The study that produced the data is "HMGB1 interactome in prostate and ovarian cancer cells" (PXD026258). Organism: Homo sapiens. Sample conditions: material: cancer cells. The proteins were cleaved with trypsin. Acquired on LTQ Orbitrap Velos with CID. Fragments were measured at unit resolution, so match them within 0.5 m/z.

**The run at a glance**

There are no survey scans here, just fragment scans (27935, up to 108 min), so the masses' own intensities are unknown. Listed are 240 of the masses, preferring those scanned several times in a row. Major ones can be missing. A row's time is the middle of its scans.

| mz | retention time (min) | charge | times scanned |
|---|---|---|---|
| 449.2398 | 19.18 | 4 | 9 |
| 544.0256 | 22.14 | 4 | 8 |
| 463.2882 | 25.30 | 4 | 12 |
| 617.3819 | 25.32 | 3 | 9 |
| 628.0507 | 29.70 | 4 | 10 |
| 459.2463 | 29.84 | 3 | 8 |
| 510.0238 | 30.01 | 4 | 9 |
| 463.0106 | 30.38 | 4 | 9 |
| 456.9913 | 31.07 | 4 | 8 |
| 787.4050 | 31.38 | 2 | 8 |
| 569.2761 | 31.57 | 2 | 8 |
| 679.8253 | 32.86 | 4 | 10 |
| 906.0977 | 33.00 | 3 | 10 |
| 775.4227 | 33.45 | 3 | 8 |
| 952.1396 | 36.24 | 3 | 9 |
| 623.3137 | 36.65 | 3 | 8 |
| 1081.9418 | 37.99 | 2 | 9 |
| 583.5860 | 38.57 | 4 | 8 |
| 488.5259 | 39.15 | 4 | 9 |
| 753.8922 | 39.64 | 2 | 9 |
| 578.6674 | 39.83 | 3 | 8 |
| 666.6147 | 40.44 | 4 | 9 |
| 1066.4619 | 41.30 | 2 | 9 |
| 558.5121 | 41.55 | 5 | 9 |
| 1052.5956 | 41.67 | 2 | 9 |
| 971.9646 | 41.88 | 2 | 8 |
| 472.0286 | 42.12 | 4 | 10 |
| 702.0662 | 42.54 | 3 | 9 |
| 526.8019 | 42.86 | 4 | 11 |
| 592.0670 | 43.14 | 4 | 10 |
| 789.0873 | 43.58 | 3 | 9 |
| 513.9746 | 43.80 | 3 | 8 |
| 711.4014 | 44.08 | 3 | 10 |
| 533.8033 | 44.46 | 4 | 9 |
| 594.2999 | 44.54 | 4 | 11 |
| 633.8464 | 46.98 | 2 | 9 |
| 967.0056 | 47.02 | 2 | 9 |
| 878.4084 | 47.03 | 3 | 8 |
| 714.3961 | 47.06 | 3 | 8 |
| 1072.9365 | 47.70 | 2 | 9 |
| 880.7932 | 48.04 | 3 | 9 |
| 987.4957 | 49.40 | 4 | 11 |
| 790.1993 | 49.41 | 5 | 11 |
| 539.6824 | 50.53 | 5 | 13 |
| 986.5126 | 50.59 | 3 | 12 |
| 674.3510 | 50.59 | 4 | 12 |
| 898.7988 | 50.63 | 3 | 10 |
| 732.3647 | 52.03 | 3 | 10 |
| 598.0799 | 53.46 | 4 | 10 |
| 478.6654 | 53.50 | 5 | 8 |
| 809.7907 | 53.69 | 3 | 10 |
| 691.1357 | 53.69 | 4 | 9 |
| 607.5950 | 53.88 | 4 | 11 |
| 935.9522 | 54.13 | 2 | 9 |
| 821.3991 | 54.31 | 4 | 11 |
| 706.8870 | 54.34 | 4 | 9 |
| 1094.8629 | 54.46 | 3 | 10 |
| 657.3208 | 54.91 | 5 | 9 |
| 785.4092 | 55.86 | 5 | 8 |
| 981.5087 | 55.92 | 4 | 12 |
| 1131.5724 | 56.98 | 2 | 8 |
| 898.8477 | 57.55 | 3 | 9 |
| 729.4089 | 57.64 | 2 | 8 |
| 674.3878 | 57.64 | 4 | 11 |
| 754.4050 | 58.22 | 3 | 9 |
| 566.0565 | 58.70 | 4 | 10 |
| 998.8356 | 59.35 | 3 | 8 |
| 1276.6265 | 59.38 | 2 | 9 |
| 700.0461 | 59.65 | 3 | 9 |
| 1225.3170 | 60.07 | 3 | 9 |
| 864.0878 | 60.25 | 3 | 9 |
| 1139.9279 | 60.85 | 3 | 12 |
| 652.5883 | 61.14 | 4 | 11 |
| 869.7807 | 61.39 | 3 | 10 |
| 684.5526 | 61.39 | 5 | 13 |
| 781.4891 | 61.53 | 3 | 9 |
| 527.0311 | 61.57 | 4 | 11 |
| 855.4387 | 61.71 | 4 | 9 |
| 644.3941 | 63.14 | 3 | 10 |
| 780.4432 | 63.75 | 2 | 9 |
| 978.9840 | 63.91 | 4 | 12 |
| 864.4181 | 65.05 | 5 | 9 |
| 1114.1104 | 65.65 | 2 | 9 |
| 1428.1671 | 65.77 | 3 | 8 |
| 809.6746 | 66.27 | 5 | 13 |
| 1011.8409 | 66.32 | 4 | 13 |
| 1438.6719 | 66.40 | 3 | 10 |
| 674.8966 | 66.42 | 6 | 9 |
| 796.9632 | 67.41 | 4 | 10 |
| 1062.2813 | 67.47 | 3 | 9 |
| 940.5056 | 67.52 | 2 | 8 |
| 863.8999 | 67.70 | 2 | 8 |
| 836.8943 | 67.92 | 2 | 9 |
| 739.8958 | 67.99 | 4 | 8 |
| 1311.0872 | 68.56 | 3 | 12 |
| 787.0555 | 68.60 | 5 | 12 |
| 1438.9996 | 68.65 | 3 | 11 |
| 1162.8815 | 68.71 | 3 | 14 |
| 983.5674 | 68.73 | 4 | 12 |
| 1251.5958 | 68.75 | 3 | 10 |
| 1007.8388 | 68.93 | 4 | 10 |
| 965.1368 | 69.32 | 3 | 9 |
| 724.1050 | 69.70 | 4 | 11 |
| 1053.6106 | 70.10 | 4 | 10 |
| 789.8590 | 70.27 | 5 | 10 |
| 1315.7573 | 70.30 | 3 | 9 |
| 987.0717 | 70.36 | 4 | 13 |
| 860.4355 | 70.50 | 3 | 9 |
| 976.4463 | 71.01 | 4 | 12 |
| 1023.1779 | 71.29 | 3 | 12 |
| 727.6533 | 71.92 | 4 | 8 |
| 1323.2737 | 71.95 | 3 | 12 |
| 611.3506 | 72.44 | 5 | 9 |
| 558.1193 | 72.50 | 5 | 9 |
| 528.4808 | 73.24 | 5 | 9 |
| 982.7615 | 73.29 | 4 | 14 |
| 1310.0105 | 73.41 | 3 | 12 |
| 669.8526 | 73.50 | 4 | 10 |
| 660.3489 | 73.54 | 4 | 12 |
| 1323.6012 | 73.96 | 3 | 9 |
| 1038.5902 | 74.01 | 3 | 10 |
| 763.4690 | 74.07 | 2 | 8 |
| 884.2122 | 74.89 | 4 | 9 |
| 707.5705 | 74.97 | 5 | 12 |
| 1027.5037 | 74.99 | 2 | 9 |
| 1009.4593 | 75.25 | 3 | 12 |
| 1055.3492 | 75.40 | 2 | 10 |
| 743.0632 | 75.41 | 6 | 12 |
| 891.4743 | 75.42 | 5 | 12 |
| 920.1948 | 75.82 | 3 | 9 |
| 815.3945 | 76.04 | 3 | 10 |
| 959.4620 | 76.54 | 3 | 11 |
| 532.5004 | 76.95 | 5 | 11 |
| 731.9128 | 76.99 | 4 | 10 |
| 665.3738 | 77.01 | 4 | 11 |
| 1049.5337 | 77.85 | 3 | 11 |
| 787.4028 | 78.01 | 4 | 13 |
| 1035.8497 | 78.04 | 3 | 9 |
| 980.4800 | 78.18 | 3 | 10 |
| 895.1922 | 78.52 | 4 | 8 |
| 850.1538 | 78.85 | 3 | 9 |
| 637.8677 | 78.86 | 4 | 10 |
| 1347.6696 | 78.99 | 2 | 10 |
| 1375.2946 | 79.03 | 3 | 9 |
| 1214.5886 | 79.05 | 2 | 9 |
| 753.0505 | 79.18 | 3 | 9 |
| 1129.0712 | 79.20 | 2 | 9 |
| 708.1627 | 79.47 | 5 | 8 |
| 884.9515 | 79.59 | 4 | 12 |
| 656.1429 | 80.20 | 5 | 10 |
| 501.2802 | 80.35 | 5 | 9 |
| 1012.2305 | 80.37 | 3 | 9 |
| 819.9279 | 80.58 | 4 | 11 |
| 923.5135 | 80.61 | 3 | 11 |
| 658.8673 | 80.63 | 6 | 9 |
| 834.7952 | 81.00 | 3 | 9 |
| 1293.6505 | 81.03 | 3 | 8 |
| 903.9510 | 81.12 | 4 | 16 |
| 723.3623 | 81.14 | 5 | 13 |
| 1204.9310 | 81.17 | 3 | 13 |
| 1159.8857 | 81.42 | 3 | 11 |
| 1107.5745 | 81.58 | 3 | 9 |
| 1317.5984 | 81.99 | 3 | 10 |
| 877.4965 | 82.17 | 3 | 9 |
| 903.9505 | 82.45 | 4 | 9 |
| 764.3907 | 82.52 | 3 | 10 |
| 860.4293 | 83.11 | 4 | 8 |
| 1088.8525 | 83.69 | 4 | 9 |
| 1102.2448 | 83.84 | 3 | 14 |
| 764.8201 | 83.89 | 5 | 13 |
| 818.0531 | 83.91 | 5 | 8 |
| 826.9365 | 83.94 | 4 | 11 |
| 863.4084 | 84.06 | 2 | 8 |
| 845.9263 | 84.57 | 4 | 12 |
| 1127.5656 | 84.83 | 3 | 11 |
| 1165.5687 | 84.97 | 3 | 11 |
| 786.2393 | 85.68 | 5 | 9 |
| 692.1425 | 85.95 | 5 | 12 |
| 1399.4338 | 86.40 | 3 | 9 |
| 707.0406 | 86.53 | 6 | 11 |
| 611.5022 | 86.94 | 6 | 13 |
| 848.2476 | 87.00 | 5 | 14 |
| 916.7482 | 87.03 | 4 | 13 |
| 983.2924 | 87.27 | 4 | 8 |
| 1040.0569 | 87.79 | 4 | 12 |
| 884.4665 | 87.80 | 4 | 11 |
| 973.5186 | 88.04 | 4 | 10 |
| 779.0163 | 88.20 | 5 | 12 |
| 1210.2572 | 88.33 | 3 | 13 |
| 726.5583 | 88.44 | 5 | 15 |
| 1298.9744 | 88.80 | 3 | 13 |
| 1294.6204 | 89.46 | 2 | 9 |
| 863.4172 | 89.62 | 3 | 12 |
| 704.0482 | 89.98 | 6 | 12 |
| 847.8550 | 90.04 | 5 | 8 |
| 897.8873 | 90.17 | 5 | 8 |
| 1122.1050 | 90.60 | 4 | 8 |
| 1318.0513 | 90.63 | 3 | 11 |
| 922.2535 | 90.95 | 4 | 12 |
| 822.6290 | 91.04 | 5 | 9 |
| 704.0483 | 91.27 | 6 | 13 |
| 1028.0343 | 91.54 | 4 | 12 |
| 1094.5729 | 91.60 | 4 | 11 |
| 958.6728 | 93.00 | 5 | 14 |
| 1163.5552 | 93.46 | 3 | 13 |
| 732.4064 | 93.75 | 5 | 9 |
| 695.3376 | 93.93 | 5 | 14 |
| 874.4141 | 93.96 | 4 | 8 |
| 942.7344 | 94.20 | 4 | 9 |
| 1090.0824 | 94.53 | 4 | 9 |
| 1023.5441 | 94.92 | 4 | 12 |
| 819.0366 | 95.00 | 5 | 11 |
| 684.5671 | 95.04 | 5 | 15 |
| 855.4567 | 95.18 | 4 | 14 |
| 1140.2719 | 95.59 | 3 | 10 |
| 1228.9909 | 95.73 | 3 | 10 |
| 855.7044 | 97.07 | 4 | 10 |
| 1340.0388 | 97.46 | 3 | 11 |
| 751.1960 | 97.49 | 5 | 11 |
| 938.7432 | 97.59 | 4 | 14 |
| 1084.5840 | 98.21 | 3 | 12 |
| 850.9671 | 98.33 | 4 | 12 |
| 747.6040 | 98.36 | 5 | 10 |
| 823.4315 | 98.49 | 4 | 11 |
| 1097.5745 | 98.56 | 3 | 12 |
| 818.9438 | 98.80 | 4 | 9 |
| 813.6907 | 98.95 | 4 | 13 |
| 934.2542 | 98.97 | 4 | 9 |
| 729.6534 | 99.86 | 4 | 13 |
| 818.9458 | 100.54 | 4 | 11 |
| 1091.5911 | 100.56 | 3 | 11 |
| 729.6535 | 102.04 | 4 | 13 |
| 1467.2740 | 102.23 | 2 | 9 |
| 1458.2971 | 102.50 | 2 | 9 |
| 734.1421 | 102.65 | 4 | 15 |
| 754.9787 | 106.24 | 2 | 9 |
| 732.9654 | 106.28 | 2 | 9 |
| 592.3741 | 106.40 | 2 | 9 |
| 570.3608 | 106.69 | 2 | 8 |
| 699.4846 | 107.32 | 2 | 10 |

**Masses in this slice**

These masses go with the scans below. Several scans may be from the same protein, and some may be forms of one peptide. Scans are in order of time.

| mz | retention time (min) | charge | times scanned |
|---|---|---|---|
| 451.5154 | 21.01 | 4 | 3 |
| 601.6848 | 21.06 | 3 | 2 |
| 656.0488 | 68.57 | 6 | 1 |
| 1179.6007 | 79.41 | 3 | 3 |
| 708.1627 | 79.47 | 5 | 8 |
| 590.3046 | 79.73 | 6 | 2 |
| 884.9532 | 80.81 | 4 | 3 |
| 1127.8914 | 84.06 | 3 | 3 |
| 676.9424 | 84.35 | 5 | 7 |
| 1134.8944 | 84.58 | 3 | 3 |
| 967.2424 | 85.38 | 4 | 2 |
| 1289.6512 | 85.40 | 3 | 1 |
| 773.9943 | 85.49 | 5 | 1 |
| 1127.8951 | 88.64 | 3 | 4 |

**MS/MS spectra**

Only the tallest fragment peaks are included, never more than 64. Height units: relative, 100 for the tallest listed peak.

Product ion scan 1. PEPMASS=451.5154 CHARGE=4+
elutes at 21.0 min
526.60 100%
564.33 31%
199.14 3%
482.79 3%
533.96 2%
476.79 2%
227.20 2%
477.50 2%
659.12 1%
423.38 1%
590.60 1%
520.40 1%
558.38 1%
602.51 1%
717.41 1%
Match: ILMEHIHKLKADKAR
Confidence: almost certain, 99%
Identified fragments: 482.79 [y12+++], 526.60 [y13+++], 564.33 [y14+++], 199.14 [a2+]

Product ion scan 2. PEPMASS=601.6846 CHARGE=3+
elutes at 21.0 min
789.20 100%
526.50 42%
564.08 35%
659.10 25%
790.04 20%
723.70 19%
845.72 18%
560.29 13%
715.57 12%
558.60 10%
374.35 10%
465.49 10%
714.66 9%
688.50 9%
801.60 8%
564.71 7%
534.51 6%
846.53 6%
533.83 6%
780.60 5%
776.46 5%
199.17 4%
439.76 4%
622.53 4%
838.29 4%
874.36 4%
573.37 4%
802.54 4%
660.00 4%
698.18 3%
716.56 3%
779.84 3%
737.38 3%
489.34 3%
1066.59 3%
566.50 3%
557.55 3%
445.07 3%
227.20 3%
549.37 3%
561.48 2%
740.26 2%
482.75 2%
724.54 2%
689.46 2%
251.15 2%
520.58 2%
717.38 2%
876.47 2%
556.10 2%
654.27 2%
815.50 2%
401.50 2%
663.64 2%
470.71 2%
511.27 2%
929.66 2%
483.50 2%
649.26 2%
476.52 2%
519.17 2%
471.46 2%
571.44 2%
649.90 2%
Match: ILMEHIHKLKADKAR
Confidence: almost certain, 99%
Identified fragments: 374.35 [y3+], 489.34 [y4+], 560.29 [y5+], 688.50 [y6+], 801.60 [y7+], 401.50 [y7++], 929.66 [y8+], 465.49 [y8++], 1066.59 [y9+], 533.83 [y9++], 659.10 [y11++], 723.70 [y12++], 789.20 [y13++], 526.50 [y13+++], 845.72 [y14++], 564.08 [y14+++], 227.20 [b2+], 737.38 [b6+], 558.60 [b9++], 622.53 [b10++], 715.57 [b12++], 714.66 [y12-H2O++], 199.17 [a2+], 561.48 [y5+ 13C], 689.46 [y6+ 13C], 802.54 [y7+ 13C]

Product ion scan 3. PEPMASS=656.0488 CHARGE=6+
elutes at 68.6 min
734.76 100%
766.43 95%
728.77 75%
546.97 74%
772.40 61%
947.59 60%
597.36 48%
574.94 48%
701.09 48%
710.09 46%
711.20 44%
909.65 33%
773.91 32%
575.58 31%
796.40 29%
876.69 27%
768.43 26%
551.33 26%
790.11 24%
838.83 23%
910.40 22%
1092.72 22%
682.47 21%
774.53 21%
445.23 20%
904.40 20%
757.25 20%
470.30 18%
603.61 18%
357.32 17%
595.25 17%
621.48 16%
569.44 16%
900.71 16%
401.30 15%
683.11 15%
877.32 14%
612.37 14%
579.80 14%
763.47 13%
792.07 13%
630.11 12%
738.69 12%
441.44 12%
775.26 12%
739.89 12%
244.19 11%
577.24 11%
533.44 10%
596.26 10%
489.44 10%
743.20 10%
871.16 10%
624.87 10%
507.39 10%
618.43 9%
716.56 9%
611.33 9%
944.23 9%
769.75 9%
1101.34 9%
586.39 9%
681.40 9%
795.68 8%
Match: HLQLAVRNDEELNKLLGGVTIAQGGVLPNIQAVLLPK
Confidence: almost certain, 99%
Identified fragments: 244.19 [y2+], 357.32 [y3+], 470.30 [y4+], 569.44 [y5+], 768.43 [y7+], 441.44 [y8++], 1092.72 [y10+], 546.97 [y10++], 603.61 [y11++], 773.91 [y15++], 944.23 [b16++], 1101.34 [b20++], 734.76 [b20+++], 772.40 [b21+++], 909.65 [b26+++], 947.59 [b27+++], 551.33 [y5-H2O+], 710.09 [b12++ or y14++], 838.83 [y25+++ or b23+++]

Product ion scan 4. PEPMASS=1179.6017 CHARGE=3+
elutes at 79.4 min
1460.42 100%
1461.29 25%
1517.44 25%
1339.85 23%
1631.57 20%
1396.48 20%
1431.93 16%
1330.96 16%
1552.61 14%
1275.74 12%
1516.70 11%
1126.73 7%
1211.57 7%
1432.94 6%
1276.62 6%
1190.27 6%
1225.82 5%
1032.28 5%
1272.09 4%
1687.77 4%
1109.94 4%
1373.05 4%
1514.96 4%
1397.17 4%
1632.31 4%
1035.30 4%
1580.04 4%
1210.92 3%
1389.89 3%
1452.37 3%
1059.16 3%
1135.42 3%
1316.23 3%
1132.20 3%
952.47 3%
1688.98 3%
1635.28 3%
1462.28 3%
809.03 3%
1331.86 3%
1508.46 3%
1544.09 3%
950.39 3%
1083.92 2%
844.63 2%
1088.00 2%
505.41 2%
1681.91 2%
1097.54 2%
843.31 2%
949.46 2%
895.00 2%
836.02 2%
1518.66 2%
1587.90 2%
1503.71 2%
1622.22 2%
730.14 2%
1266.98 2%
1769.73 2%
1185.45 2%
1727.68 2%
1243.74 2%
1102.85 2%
Match: FQSAAIGALQEASEAYLVGLFEDTNLCAIHAKR
Confidence: highly likely, 90%
Identified fragments: 1126.73 [y10+], 1687.77 [y15+], 950.39 [y17++], 1032.28 [y18++], 1132.20 [y20++], 1275.74 [y23++], 1339.85 [y24++], 1396.48 [y25++], 1431.93 [y26++], 1460.42 [y27++], 1516.70 [y28++], 1552.61 [y29++], 1035.30 [y29+++], 1631.57 [y31++], 1088.00 [y31+++], 1083.92 [b21++], 1681.91 [b32++], 1330.96 [y24-H2O++ or y24-NH3++]

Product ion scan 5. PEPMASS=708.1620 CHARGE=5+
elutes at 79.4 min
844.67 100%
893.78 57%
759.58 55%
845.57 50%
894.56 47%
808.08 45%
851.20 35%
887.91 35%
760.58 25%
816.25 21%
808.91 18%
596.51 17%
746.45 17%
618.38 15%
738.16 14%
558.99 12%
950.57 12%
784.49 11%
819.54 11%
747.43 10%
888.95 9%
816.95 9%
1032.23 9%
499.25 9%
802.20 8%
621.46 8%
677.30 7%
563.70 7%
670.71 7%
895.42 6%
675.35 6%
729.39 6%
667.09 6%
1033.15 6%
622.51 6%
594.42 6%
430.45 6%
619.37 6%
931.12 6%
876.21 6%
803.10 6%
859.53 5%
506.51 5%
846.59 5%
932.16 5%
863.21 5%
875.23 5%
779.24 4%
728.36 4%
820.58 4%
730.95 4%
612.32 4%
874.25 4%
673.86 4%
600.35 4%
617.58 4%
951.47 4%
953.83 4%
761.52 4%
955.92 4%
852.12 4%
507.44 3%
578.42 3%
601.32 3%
Match: FQSAAIGALQEASEAYLVGLFEDTNLCAIHAKR
Confidence: highly likely, 90%
Identified fragments: 759.58 [y13++], 816.25 [y14++], 844.67 [y15++], 596.51 [y16+++], 950.57 [y17++], 1032.23 [y18++], 784.49 [y21+++], 808.08 [y22+++], 851.20 [y23+++], 618.38 [b6+], 675.35 [b7+], 746.45 [b8+], 859.53 [b9+], 558.99 [b11++], 819.54 [b16++], 600.35 [b6-H2O+], 728.36 [b8-H2O+], 893.78 [y24+++ or y16++], 619.37 [b6+ 13C], 747.43 [b8+ 13C]

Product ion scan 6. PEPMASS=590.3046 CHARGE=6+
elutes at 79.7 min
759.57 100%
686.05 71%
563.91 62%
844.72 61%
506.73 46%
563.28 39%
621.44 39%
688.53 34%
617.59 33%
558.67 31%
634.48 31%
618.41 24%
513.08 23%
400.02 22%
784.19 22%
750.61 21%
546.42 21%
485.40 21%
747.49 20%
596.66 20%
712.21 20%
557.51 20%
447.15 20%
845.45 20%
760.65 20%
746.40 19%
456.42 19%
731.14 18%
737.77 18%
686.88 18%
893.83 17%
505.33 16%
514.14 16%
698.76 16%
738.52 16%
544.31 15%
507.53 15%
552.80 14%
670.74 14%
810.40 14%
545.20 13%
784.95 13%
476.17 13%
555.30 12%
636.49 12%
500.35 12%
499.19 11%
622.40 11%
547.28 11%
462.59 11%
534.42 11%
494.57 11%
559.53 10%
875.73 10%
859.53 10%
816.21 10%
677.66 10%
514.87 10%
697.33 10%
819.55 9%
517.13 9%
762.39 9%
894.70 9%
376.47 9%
Same neutral mass as scan 5, at another charge and at about the same time. The peaks in common include scan 5's b8+, b9+, b16++ and y13++.
Match: FQSAAIGALQEASEAYLVGLFEDTNLCAIHAKR
Confidence: highly likely, 90%
Identified fragments: 563.91 [y10++], 621.44 [y11++], 686.05 [y12++], 759.57 [y13++], 688.53 [y18+++], 505.33 [b5+], 746.40 [b8+], 859.53 [b9+], 819.55 [b16++]

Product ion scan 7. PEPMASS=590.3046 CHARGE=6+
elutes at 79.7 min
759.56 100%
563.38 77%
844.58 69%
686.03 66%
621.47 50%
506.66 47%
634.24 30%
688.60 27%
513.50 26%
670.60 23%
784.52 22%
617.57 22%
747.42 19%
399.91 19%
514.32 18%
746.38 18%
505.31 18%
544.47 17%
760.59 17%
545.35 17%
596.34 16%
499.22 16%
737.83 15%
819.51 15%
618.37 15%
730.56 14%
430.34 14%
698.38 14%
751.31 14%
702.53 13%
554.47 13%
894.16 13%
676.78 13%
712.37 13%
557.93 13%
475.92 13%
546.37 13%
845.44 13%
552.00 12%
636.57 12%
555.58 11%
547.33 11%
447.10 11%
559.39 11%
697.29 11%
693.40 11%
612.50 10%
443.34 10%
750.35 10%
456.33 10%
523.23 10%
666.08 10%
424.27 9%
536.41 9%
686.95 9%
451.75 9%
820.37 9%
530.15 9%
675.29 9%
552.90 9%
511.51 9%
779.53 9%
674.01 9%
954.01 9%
Same precursor as scan 6 and at about the same time. The peaks in common include that scan's b5+, b8+, b16++, y11++, y12++ and y13++.
Match: FQSAAIGALQEASEAYLVGLFEDTNLCAIHAKR
Confidence: highly likely, 90%
Identified fragments: 511.51 [y4+], 621.47 [y11++], 686.03 [y12++], 759.56 [y13++], 844.58 [y15++], 894.16 [y16++], 634.24 [y17+++], 505.31 [b5+], 675.29 [b7+], 746.38 [b8+], 819.51 [b16++], 954.01 [b19++]

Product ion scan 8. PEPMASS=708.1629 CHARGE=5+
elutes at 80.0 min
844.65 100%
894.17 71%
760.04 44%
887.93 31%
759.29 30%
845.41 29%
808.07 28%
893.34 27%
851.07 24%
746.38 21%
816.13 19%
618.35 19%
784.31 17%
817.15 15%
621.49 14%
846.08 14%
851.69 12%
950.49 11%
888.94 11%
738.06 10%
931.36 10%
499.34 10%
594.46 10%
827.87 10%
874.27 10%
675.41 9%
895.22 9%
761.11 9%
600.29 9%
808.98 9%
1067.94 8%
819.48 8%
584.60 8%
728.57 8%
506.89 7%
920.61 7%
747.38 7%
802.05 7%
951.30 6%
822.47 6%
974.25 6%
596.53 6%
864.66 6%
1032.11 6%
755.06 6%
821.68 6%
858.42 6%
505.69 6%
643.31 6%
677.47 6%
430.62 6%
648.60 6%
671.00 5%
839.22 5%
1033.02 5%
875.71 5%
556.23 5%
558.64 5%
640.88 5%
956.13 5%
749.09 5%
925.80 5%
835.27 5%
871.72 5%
The same precursor as scan 5. The peaks in common include that scan's y13++, y14++, y15++, y17++, y18++, y21+++, y22+++ and y23+++.
Match: FQSAAIGALQEASEAYLVGLFEDTNLCAIHAKR
Confidence: highly likely, 90%
Identified fragments: 621.49 [y11++], 759.29 [y13++], 816.13 [y14++], 844.65 [y15++], 894.17 [y16++], 950.49 [y17++], 1032.11 [y18++], 1067.94 [y19++], 784.31 [y21+++], 808.07 [y22+++], 851.07 [y23+++], 931.36 [y25+++], 618.35 [b6+], 675.41 [b7+], 746.38 [b8+], 819.48 [b16++], 600.29 [b6-H2O+], 747.38 [b8+ 13C]

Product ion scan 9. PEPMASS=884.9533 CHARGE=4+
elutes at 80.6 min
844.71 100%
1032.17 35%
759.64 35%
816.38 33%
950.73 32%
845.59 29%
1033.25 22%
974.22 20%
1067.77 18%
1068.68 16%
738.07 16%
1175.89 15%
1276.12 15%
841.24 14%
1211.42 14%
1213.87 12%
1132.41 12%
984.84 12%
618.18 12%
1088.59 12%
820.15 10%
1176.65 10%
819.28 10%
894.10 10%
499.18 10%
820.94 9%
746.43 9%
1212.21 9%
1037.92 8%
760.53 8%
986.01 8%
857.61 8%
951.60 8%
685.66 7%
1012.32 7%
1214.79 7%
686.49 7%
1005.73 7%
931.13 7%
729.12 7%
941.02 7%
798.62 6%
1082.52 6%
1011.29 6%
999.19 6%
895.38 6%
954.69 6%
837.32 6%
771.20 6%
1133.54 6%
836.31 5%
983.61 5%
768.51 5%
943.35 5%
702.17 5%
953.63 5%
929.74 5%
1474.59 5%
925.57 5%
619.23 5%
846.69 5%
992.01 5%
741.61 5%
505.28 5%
The same neutral mass as scan 6, at another charge. Recurring here: scan 6's b5+, b8+, b16++ and y13++.
Match: FQSAAIGALQEASEAYLVGLFEDTNLCAIHAKR
Confidence: highly likely, 90%
Identified fragments: 798.62 [y7+], 759.64 [y13++], 816.38 [y14++], 844.71 [y15++], 894.10 [y16++], 950.73 [y17++], 1032.17 [y18++], 1067.77 [y19++], 1132.41 [y20++], 1175.89 [y21++], 1211.42 [y22++], 1276.12 [y23++], 974.22 [y27+++], 505.28 [b5+], 618.18 [b6+], 746.43 [b8+], 1474.59 [b15+], 738.07 [b15++], 819.28 [b16++], 1088.59 [a11+], 619.23 [b6+ 13C]

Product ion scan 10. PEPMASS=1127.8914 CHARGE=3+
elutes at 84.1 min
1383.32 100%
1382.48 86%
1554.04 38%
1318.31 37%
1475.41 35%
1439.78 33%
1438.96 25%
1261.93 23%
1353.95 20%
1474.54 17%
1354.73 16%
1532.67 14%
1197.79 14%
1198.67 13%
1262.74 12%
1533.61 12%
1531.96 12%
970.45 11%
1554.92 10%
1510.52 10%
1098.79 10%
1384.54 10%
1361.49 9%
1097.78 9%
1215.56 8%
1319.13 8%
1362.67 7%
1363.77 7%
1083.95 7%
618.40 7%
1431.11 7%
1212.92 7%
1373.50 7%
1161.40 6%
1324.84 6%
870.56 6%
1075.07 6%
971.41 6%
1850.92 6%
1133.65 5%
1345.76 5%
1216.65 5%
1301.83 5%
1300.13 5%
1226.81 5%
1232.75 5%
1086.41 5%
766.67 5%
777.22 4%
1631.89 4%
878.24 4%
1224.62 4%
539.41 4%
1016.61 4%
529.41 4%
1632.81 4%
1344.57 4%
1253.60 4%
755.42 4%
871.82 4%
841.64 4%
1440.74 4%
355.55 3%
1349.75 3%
Relative to scan 4, the neutral mass is about 155.13 Da lighter. The peaks in common include scan 4's b21++. Moved by the same mass, divided by the ion's charge: scan 4's y15+ to 1532.67 (y14+ here), y24++ to 1261.93 (y23++ here), y26++ to 1353.95 (y25++ here), y27++ to 1382.48 (y26++ here), y28++ to 1438.96 (y27++ here).
Match: FQSAAIGALQEASEAYLVGLFEDTN[+0.9840]LCAIHAK
Confidence: highly likely, 85%
Identified fragments: 539.41 [y5+], 755.42 [y7+], 1086.41 [y10+], 1215.56 [y11+], 1532.67 [y14+], 766.67 [y14++], 1631.89 [y15+], 1097.78 [y20++], 1133.65 [y21++], 1261.93 [y23++], 1318.31 [y24++], 1353.95 [y25++], 1382.48 [y26++], 1438.96 [y27++], 1510.52 [y29++], 1554.04 [y30++], 618.40 [b6+], 1474.54 [b15+], 1083.95 [b21++], 1344.57 [y12-H2O+], 970.45 [b10-NH3+], 1075.07 [b21-H2O++], 1361.49 [b26-H2O++], 1216.65 [y11+ 13C], 1533.61 [y14+ 13C], 1632.81 [y15+ 13C]

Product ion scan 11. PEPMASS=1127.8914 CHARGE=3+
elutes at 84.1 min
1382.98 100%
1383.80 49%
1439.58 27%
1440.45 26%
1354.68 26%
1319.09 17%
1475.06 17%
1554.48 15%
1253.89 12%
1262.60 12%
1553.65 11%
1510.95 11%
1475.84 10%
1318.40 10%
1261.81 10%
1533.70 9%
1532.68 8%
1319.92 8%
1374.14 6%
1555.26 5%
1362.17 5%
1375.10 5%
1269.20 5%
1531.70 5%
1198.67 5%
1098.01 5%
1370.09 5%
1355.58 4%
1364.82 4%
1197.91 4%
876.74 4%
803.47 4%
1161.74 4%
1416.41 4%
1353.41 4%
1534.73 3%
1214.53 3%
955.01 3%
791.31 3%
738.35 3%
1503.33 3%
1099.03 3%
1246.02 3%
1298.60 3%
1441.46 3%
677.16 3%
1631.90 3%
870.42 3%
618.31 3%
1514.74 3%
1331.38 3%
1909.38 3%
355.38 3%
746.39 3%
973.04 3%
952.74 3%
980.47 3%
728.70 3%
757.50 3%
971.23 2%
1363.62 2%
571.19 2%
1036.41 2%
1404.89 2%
The same precursor as scan 10 and at about the same time. The peaks in common include that scan's b6+, y14+, y15+, y20++, y26++ and y30++.
Match: FQSAAIGALQEASEAYLVGLFEDTN[+0.9840]LCAIHAK
Confidence: more likely than not, 80%
Identified fragments: 355.38 [y3+], 870.42 [y8+], 1532.68 [y14+], 1631.90 [y15+], 1098.01 [y20++], 1262.60 [y23++], 1319.09 [y24++], 1382.98 [y26++], 1439.58 [y27++], 1475.06 [y28++], 1553.65 [y30++], 1036.41 [y30+++], 618.31 [b6+], 746.39 [b8+], 1533.70 [y14+ 13C]

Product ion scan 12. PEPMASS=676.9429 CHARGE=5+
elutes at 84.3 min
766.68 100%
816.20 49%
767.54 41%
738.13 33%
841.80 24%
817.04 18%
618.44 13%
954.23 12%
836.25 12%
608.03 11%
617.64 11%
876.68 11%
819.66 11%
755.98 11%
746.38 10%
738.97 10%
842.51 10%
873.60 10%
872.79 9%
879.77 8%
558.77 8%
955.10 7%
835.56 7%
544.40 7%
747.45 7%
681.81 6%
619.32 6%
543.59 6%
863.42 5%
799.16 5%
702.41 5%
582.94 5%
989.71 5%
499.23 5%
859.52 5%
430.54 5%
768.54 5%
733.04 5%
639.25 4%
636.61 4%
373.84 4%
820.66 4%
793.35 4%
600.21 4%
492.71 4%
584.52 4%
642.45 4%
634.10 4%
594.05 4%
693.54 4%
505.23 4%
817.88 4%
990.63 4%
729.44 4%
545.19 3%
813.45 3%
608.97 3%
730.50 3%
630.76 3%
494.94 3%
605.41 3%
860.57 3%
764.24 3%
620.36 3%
Compared with scan 5, the neutral mass is about 156.10 Da lighter. The peaks in common include scan 5's b6+, b8+, b9+ and b16++. Shifted by that mass, divided by the ion's charge: that scan's y15++ to 766.68 (y14++ here), y17++ to 872.79 (y16++ here), y22+++ to 755.98 (y21+++ here).
Match: FQSAAIGALQEASEAYLVGLFEDTNLCAIHAK
Confidence: highly likely, 90%
Identified fragments: 642.45 [y6+], 608.03 [y11++], 766.68 [y14++], 816.20 [y15++], 872.79 [y16++], 755.98 [y21+++], 841.80 [y23+++], 505.23 [b5+], 618.44 [b6+], 746.38 [b8+], 859.52 [b9+], 819.66 [b16++], 842.51 [b9-NH3+], 738.13 [y13++ or b15++], 954.23 [y17++ or b19++], 619.32 [b6+ 13C], 860.57 [b9+ 13C]

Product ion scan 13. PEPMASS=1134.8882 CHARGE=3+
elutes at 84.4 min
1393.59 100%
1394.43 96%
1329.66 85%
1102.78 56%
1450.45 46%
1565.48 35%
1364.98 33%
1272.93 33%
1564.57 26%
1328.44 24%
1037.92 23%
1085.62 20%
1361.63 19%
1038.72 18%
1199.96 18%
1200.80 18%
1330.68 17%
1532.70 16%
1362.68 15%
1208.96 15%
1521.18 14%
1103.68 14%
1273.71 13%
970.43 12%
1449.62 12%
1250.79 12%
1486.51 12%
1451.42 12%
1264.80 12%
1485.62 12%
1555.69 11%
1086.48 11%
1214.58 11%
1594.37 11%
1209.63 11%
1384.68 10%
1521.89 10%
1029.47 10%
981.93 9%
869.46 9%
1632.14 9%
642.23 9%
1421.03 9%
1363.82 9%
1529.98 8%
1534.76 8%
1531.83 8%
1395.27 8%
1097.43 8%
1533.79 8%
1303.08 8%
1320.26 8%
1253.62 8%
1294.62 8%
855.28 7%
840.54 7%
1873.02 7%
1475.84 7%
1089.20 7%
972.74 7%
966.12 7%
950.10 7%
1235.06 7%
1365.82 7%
Match: FQSAAIGALQEASEAYLVGLFEDTNLCAIHAK and a sodium ion in place of a proton (+21.982 Da), position not fixed by the fragments
Confidence: about even, 40%
Identified fragments: 642.23 [y6+], 869.46 [y8+], 970.43 [y9+], 1085.62 [y10+], 1214.58 [y11+], 1361.63 [y12+], 1531.83 [y14+], 1097.43 [y20++], 1208.96 [y22++], 1272.93 [y23++], 1364.98 [y25++], 1393.59 [y26++], 1449.62 [y27++], 1485.62 [y28++], 1521.18 [y29++], 1564.57 [y30++], 1209.63 [b12+], 1320.26 [y24-H2O++], 1086.48 [y10+ 13C], 1362.68 [y12+ 13C]

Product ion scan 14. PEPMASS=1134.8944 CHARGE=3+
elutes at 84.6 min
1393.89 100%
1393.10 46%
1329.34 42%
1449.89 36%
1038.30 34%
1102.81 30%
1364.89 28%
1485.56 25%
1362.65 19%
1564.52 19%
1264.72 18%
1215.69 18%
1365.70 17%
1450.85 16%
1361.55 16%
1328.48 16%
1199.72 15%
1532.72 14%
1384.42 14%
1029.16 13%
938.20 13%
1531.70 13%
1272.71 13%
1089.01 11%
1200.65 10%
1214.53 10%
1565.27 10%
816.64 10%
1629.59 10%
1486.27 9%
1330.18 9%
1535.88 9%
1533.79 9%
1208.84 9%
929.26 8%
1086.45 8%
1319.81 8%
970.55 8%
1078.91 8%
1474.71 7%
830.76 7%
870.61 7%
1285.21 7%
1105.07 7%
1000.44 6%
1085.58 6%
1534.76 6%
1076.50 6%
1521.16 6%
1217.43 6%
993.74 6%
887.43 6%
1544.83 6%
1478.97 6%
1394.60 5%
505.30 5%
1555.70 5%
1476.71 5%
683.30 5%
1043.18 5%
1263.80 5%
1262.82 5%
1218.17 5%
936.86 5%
Match: FQSAAIGALQEASEAYLVGLFEDTNLCAIHAK and a sodium ion in place of a proton (+21.982 Da), position not fixed by the fragments
Confidence: about even, 40%
Identified fragments: 1085.58 [y10+], 1214.53 [y11+], 1361.55 [y12+], 1474.71 [y13+], 1531.70 [y14+], 1208.84 [y22++], 1272.71 [y23++], 1329.34 [y24++], 1364.89 [y25++], 1393.10 [y26++], 929.26 [y26+++], 1449.89 [y27++], 1485.56 [y28++], 1564.52 [y30++], 505.30 [b5+], 1217.43 [b23++], 1199.72 [y22-H2O++], 1263.80 [y23-H2O++], 1532.72 [y14+ 13C]

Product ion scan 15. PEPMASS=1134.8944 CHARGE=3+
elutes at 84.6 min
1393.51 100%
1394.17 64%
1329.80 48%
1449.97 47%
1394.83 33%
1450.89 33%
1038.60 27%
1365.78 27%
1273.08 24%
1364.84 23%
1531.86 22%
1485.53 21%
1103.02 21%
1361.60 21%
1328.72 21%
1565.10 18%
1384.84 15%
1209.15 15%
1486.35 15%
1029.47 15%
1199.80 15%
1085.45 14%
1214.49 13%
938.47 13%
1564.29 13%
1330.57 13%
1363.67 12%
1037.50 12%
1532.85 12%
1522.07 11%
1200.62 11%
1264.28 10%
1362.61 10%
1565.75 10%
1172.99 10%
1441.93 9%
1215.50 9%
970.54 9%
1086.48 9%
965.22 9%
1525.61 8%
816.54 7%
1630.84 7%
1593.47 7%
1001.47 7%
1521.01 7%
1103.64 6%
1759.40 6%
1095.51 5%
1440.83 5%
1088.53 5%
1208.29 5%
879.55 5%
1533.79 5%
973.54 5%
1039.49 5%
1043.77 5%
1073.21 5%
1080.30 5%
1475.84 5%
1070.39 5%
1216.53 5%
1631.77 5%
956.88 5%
Match: FQSAAIGALQEASEAYLVGLFEDTNLCAIHAK and a sodium ion in place of a proton (+21.982 Da), position not fixed by the fragments
Confidence: about even, 40%
Identified fragments: 970.54 [y9+], 1085.45 [y10+], 1214.49 [y11+], 1361.60 [y12+], 1531.86 [y14+], 1630.84 [y15+], 1273.08 [y23++], 1364.84 [y25++], 1393.51 [y26++], 1449.97 [y27++], 1485.53 [y28++], 1521.01 [y29++], 1564.29 [y30++], 965.22 [b19++], 1593.47 [b30++], 1440.83 [y27-H2O++], 1088.53 [a11+], 1086.48 [y10+ 13C], 1215.50 [y11+ 13C], 1362.61 [y12+ 13C], 1532.85 [y14+ 13C], 1631.77 [y15+ 13C]

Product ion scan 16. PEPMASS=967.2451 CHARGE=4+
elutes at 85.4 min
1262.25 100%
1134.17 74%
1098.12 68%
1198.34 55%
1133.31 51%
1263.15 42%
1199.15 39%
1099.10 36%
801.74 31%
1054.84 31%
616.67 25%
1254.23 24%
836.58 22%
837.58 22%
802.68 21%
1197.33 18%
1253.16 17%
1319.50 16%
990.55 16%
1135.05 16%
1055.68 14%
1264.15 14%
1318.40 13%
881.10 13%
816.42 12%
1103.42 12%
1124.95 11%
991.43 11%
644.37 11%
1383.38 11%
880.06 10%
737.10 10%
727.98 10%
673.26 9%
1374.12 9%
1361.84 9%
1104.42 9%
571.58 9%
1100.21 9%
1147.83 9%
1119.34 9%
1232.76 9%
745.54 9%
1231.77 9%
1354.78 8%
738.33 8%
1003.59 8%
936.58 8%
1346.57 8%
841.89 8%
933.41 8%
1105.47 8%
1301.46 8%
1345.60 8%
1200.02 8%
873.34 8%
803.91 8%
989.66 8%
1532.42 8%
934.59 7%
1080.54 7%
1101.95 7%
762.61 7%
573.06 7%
Against scan 12, this peptide measures about 485.27 Da heavier. Moved by the same mass: scan 12's b5+ to 990.55 (b9+ here), b6+ to 1103.42 (b10+ here), b8+ to 1231.77 (b12+ here).
Match: TDLRFQSAAIGALQEASEAYLVGLFEDTNLCAIHAK
Confidence: highly likely, 90%
Identified fragments: 1361.84 [y12+], 989.66 [y18++], 1133.31 [y21++], 990.55 [b9+], 1103.42 [b10+], 1231.77 [b12+], 616.67 [b12++], 737.10 [b14++], 801.74 [b15++], 991.43 [b9+ 13C], 1104.42 [b10+ 13C]

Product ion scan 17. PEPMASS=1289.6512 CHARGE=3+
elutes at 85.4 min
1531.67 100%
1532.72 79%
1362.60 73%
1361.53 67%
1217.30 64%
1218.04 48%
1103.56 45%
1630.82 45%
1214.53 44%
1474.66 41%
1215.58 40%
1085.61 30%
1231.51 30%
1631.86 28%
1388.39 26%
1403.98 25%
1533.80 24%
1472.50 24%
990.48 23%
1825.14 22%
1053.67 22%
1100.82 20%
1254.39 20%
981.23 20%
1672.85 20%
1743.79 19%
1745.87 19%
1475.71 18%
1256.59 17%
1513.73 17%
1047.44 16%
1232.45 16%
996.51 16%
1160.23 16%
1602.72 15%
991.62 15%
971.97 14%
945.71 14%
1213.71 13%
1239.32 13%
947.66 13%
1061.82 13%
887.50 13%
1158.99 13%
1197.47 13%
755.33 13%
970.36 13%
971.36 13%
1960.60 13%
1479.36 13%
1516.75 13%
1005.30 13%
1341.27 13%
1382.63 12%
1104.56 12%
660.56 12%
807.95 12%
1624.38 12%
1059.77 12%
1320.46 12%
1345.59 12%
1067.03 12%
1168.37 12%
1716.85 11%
Match: TDLRFQSAAIGALQEASEAYLVGLFEDTNLCAIHAK at M+1
Confidence: more likely than not, 65%
Other contenders: TDLRFQSAAIGALQEASEAYLVGLFEDTN[+0.9840]LCAIHAK - less likely, 10%; TDLRFQSAAIGALQ[+0.9840]EASEAYLVGLFEDTNLCAIHAK - less likely, 5%
Identified fragments (first sequence): 755.33 [y7+], 970.36 [y9+], 1085.61 [y10+], 1214.53 [y11+], 1361.53 [y12+], 1474.66 [y13+], 1531.67 [y14+], 1630.82 [y15+], 1743.79 [y16+], 990.48 [b9+], 1103.56 [b10+], 1231.51 [b12+], 1672.85 [b16+], 1168.37 [b22++], 1825.14 [b34++], 1513.73 [y14-H2O+], 971.97 [b19-NH3++ or b19-H2O++], 1197.47 [y11-NH3+ or y22++], 1217.30 [y34+++ or b34+++], 991.62 [b9+ 13C], 1104.56 [b10+ 13C], 1215.58 [y11+ 13C], 1232.45 [b12+ 13C], 1475.71 [y13+ 13C], 1532.72 [y14+ 13C], 1631.86 [y15+ 13C]

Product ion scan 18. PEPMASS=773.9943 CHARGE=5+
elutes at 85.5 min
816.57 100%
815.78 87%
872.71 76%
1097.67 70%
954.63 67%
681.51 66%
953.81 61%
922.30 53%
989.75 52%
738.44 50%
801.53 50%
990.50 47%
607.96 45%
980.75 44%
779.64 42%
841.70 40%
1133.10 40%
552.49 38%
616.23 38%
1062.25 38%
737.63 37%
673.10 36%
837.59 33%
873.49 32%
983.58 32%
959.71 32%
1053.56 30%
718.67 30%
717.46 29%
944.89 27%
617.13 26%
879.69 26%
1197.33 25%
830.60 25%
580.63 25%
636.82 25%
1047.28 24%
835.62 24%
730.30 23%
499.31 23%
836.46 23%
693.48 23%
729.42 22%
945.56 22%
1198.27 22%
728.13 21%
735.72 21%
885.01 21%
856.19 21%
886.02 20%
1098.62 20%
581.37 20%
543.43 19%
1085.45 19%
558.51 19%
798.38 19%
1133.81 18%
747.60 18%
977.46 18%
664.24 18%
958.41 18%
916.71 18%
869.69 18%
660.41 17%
Same neutral mass as scan 16, in a different charge state and at about the same time. Shared peaks include that scan's b15++, y18++ and y21++.
Match: TDLRFQSAAIGALQEASEAYLVGLFEDTNLCAIHAK
Confidence: highly likely, 90%
Identified fragments: 1085.45 [y10+], 681.51 [y12++], 989.75 [y18++], 1097.67 [y20++], 1133.10 [y21++], 841.70 [y23+++], 959.71 [y27+++], 552.49 [b10++], 673.10 [b13++], 801.53 [b15++], 944.89 [b18++], 980.75 [b19++], 1062.25 [b20++], 543.43 [y10++ or b10-H2O++], 616.23 [b12++ or b5-NH3+]

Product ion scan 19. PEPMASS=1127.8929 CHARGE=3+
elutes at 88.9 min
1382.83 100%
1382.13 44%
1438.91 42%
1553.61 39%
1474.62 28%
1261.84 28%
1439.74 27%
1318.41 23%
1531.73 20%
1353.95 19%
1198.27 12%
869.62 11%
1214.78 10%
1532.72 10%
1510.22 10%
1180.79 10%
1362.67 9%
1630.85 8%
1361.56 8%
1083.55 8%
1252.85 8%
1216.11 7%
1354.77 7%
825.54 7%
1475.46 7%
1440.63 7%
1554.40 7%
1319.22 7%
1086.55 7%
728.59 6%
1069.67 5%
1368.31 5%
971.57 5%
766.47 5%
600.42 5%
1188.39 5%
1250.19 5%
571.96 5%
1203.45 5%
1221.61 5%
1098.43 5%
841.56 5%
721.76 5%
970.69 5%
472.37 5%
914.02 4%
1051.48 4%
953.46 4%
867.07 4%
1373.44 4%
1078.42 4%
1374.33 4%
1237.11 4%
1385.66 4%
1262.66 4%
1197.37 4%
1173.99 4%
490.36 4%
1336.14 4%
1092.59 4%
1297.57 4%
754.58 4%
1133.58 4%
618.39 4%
Match: FQSAAIGALQEASEAYLVGLFEDTN[+0.9840]LCAIHAK
Confidence: about even, 40%
Other contenders: FQSAAIGALQ[+0.9840]EASEAYLVGLFEDTNLCAIHAK - less likely, 25%
Positional isomers that this scan does not fully resolve.
Identified fragments (first sequence): 971.57 [y9+], 1086.55 [y10+], 1362.67 [y12+], 1133.58 [y21++], 1198.27 [y22++], 1261.84 [y23++], 1318.41 [y24++], 1353.95 [y25++], 1382.83 [y26++], 1438.91 [y27++], 1510.22 [y29++], 1553.61 [y30++], 618.39 [b6+], 953.46 [y9-H2O+], 1385.66 [b14-H2O+], 1361.56 [b26-H2O++], 1474.62 [b15+ or y28++]

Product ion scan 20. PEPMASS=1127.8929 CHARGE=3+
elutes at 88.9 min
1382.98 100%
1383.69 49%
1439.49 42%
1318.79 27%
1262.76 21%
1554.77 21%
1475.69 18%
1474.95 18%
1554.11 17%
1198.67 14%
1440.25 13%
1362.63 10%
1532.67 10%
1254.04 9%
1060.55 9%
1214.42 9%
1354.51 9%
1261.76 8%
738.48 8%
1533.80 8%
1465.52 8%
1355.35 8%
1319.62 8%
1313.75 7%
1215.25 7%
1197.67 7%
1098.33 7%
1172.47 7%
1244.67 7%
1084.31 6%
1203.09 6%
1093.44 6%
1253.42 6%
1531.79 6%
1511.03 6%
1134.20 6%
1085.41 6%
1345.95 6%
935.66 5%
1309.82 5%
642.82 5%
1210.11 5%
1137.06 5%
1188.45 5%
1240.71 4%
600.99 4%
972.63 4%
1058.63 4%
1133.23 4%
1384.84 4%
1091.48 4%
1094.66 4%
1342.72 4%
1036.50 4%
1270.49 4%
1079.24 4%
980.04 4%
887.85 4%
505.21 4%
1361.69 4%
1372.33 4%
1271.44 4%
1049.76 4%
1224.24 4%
Same precursor as scan 10, but 5 min later. A modification may sit on another residue here, which would move the fragments between the two sites. Shared peaks include that scan's y21++, y24++, y26++ and y30++.
Match: FQSAAIGALQ[+0.9840]EASEAYLVGLFEDTNLCAIHAK
Confidence: about even, 60%
Other contenders: FQSAAIGALQEASEAYLVGLFEDTN[+0.9840]LCAIHAK - less likely, 15%
Positional isomers that this scan does not fully resolve.
Identified fragments (first sequence): 1214.42 [y11+], 1361.69 [y12+], 1531.79 [y14+], 1133.23 [y21++], 1318.79 [y24++], 1354.51 [y25++], 1382.98 [y26++], 1439.49 [y27++], 1554.11 [y30++], 505.21 [b5+], 1475.69 [b15+], 1474.95 [y28++ or y13+], 1215.25 [y11+ 13C]

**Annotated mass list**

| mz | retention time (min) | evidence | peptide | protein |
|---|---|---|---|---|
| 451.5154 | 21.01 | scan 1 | ILMEHIHKLKADKAR | RPL19 |
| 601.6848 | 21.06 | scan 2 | ILMEHIHKLKADKAR | RPL19 |
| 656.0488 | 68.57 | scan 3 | HLQLAVRNDEELNKLLGGVTIAQGGVLPNIQAVLLPK | H2AC21 |
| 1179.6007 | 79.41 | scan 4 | FQSAAIGALQEASEAYLVGLFEDTNLCAIHAKR | H3-3A |
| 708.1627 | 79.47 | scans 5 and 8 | FQSAAIGALQEASEAYLVGLFEDTNLCAIHAKR | H3-3A |
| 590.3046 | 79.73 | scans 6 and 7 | FQSAAIGALQEASEAYLVGLFEDTNLCAIHAKR | H3-3A |
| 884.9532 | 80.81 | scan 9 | FQSAAIGALQEASEAYLVGLFEDTNLCAIHAKR | H3-3A |
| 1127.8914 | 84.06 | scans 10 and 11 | FQSAAIGALQEASEAYLVGLFEDTN[+0.9840]LCAIHAK | H3-3A |
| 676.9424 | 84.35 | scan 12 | FQSAAIGALQEASEAYLVGLFEDTNLCAIHAK | H3-3A |
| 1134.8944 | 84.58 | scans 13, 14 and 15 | FQSAAIGALQEASEAYLVGLFEDTNLCAIHAK + a sodium ion in place of a proton (+21.982 Da) (site open) (only a guess) | H3-3A, if the peptide is right |
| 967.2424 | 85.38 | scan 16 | TDLRFQSAAIGALQEASEAYLVGLFEDTNLCAIHAK | H3-3A |
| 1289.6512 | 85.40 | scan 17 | TDLRFQSAAIGALQEASEAYLVGLFEDTNLCAIHAK at M+1 (modification uncertain) | H3-3A |
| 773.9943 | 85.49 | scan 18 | TDLRFQSAAIGALQEASEAYLVGLFEDTNLCAIHAK | H3-3A |
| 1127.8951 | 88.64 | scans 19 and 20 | FQSAAIGALQ[+0.9840]EASEAYLVGLFEDTNLCAIHAK (uncertain) | H3-3A, if the peptide is right |

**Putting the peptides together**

- Scans 4, 5, 6, 7, 8, 9, 10, 12, 16, 17 and 18: 3 peptides of Histone H3.3 (H3-3A, P84243). These scans cover residues 81-117 of its 136 residues. Scans 11, 13, 14, 15, 19 and 20 may belong here too.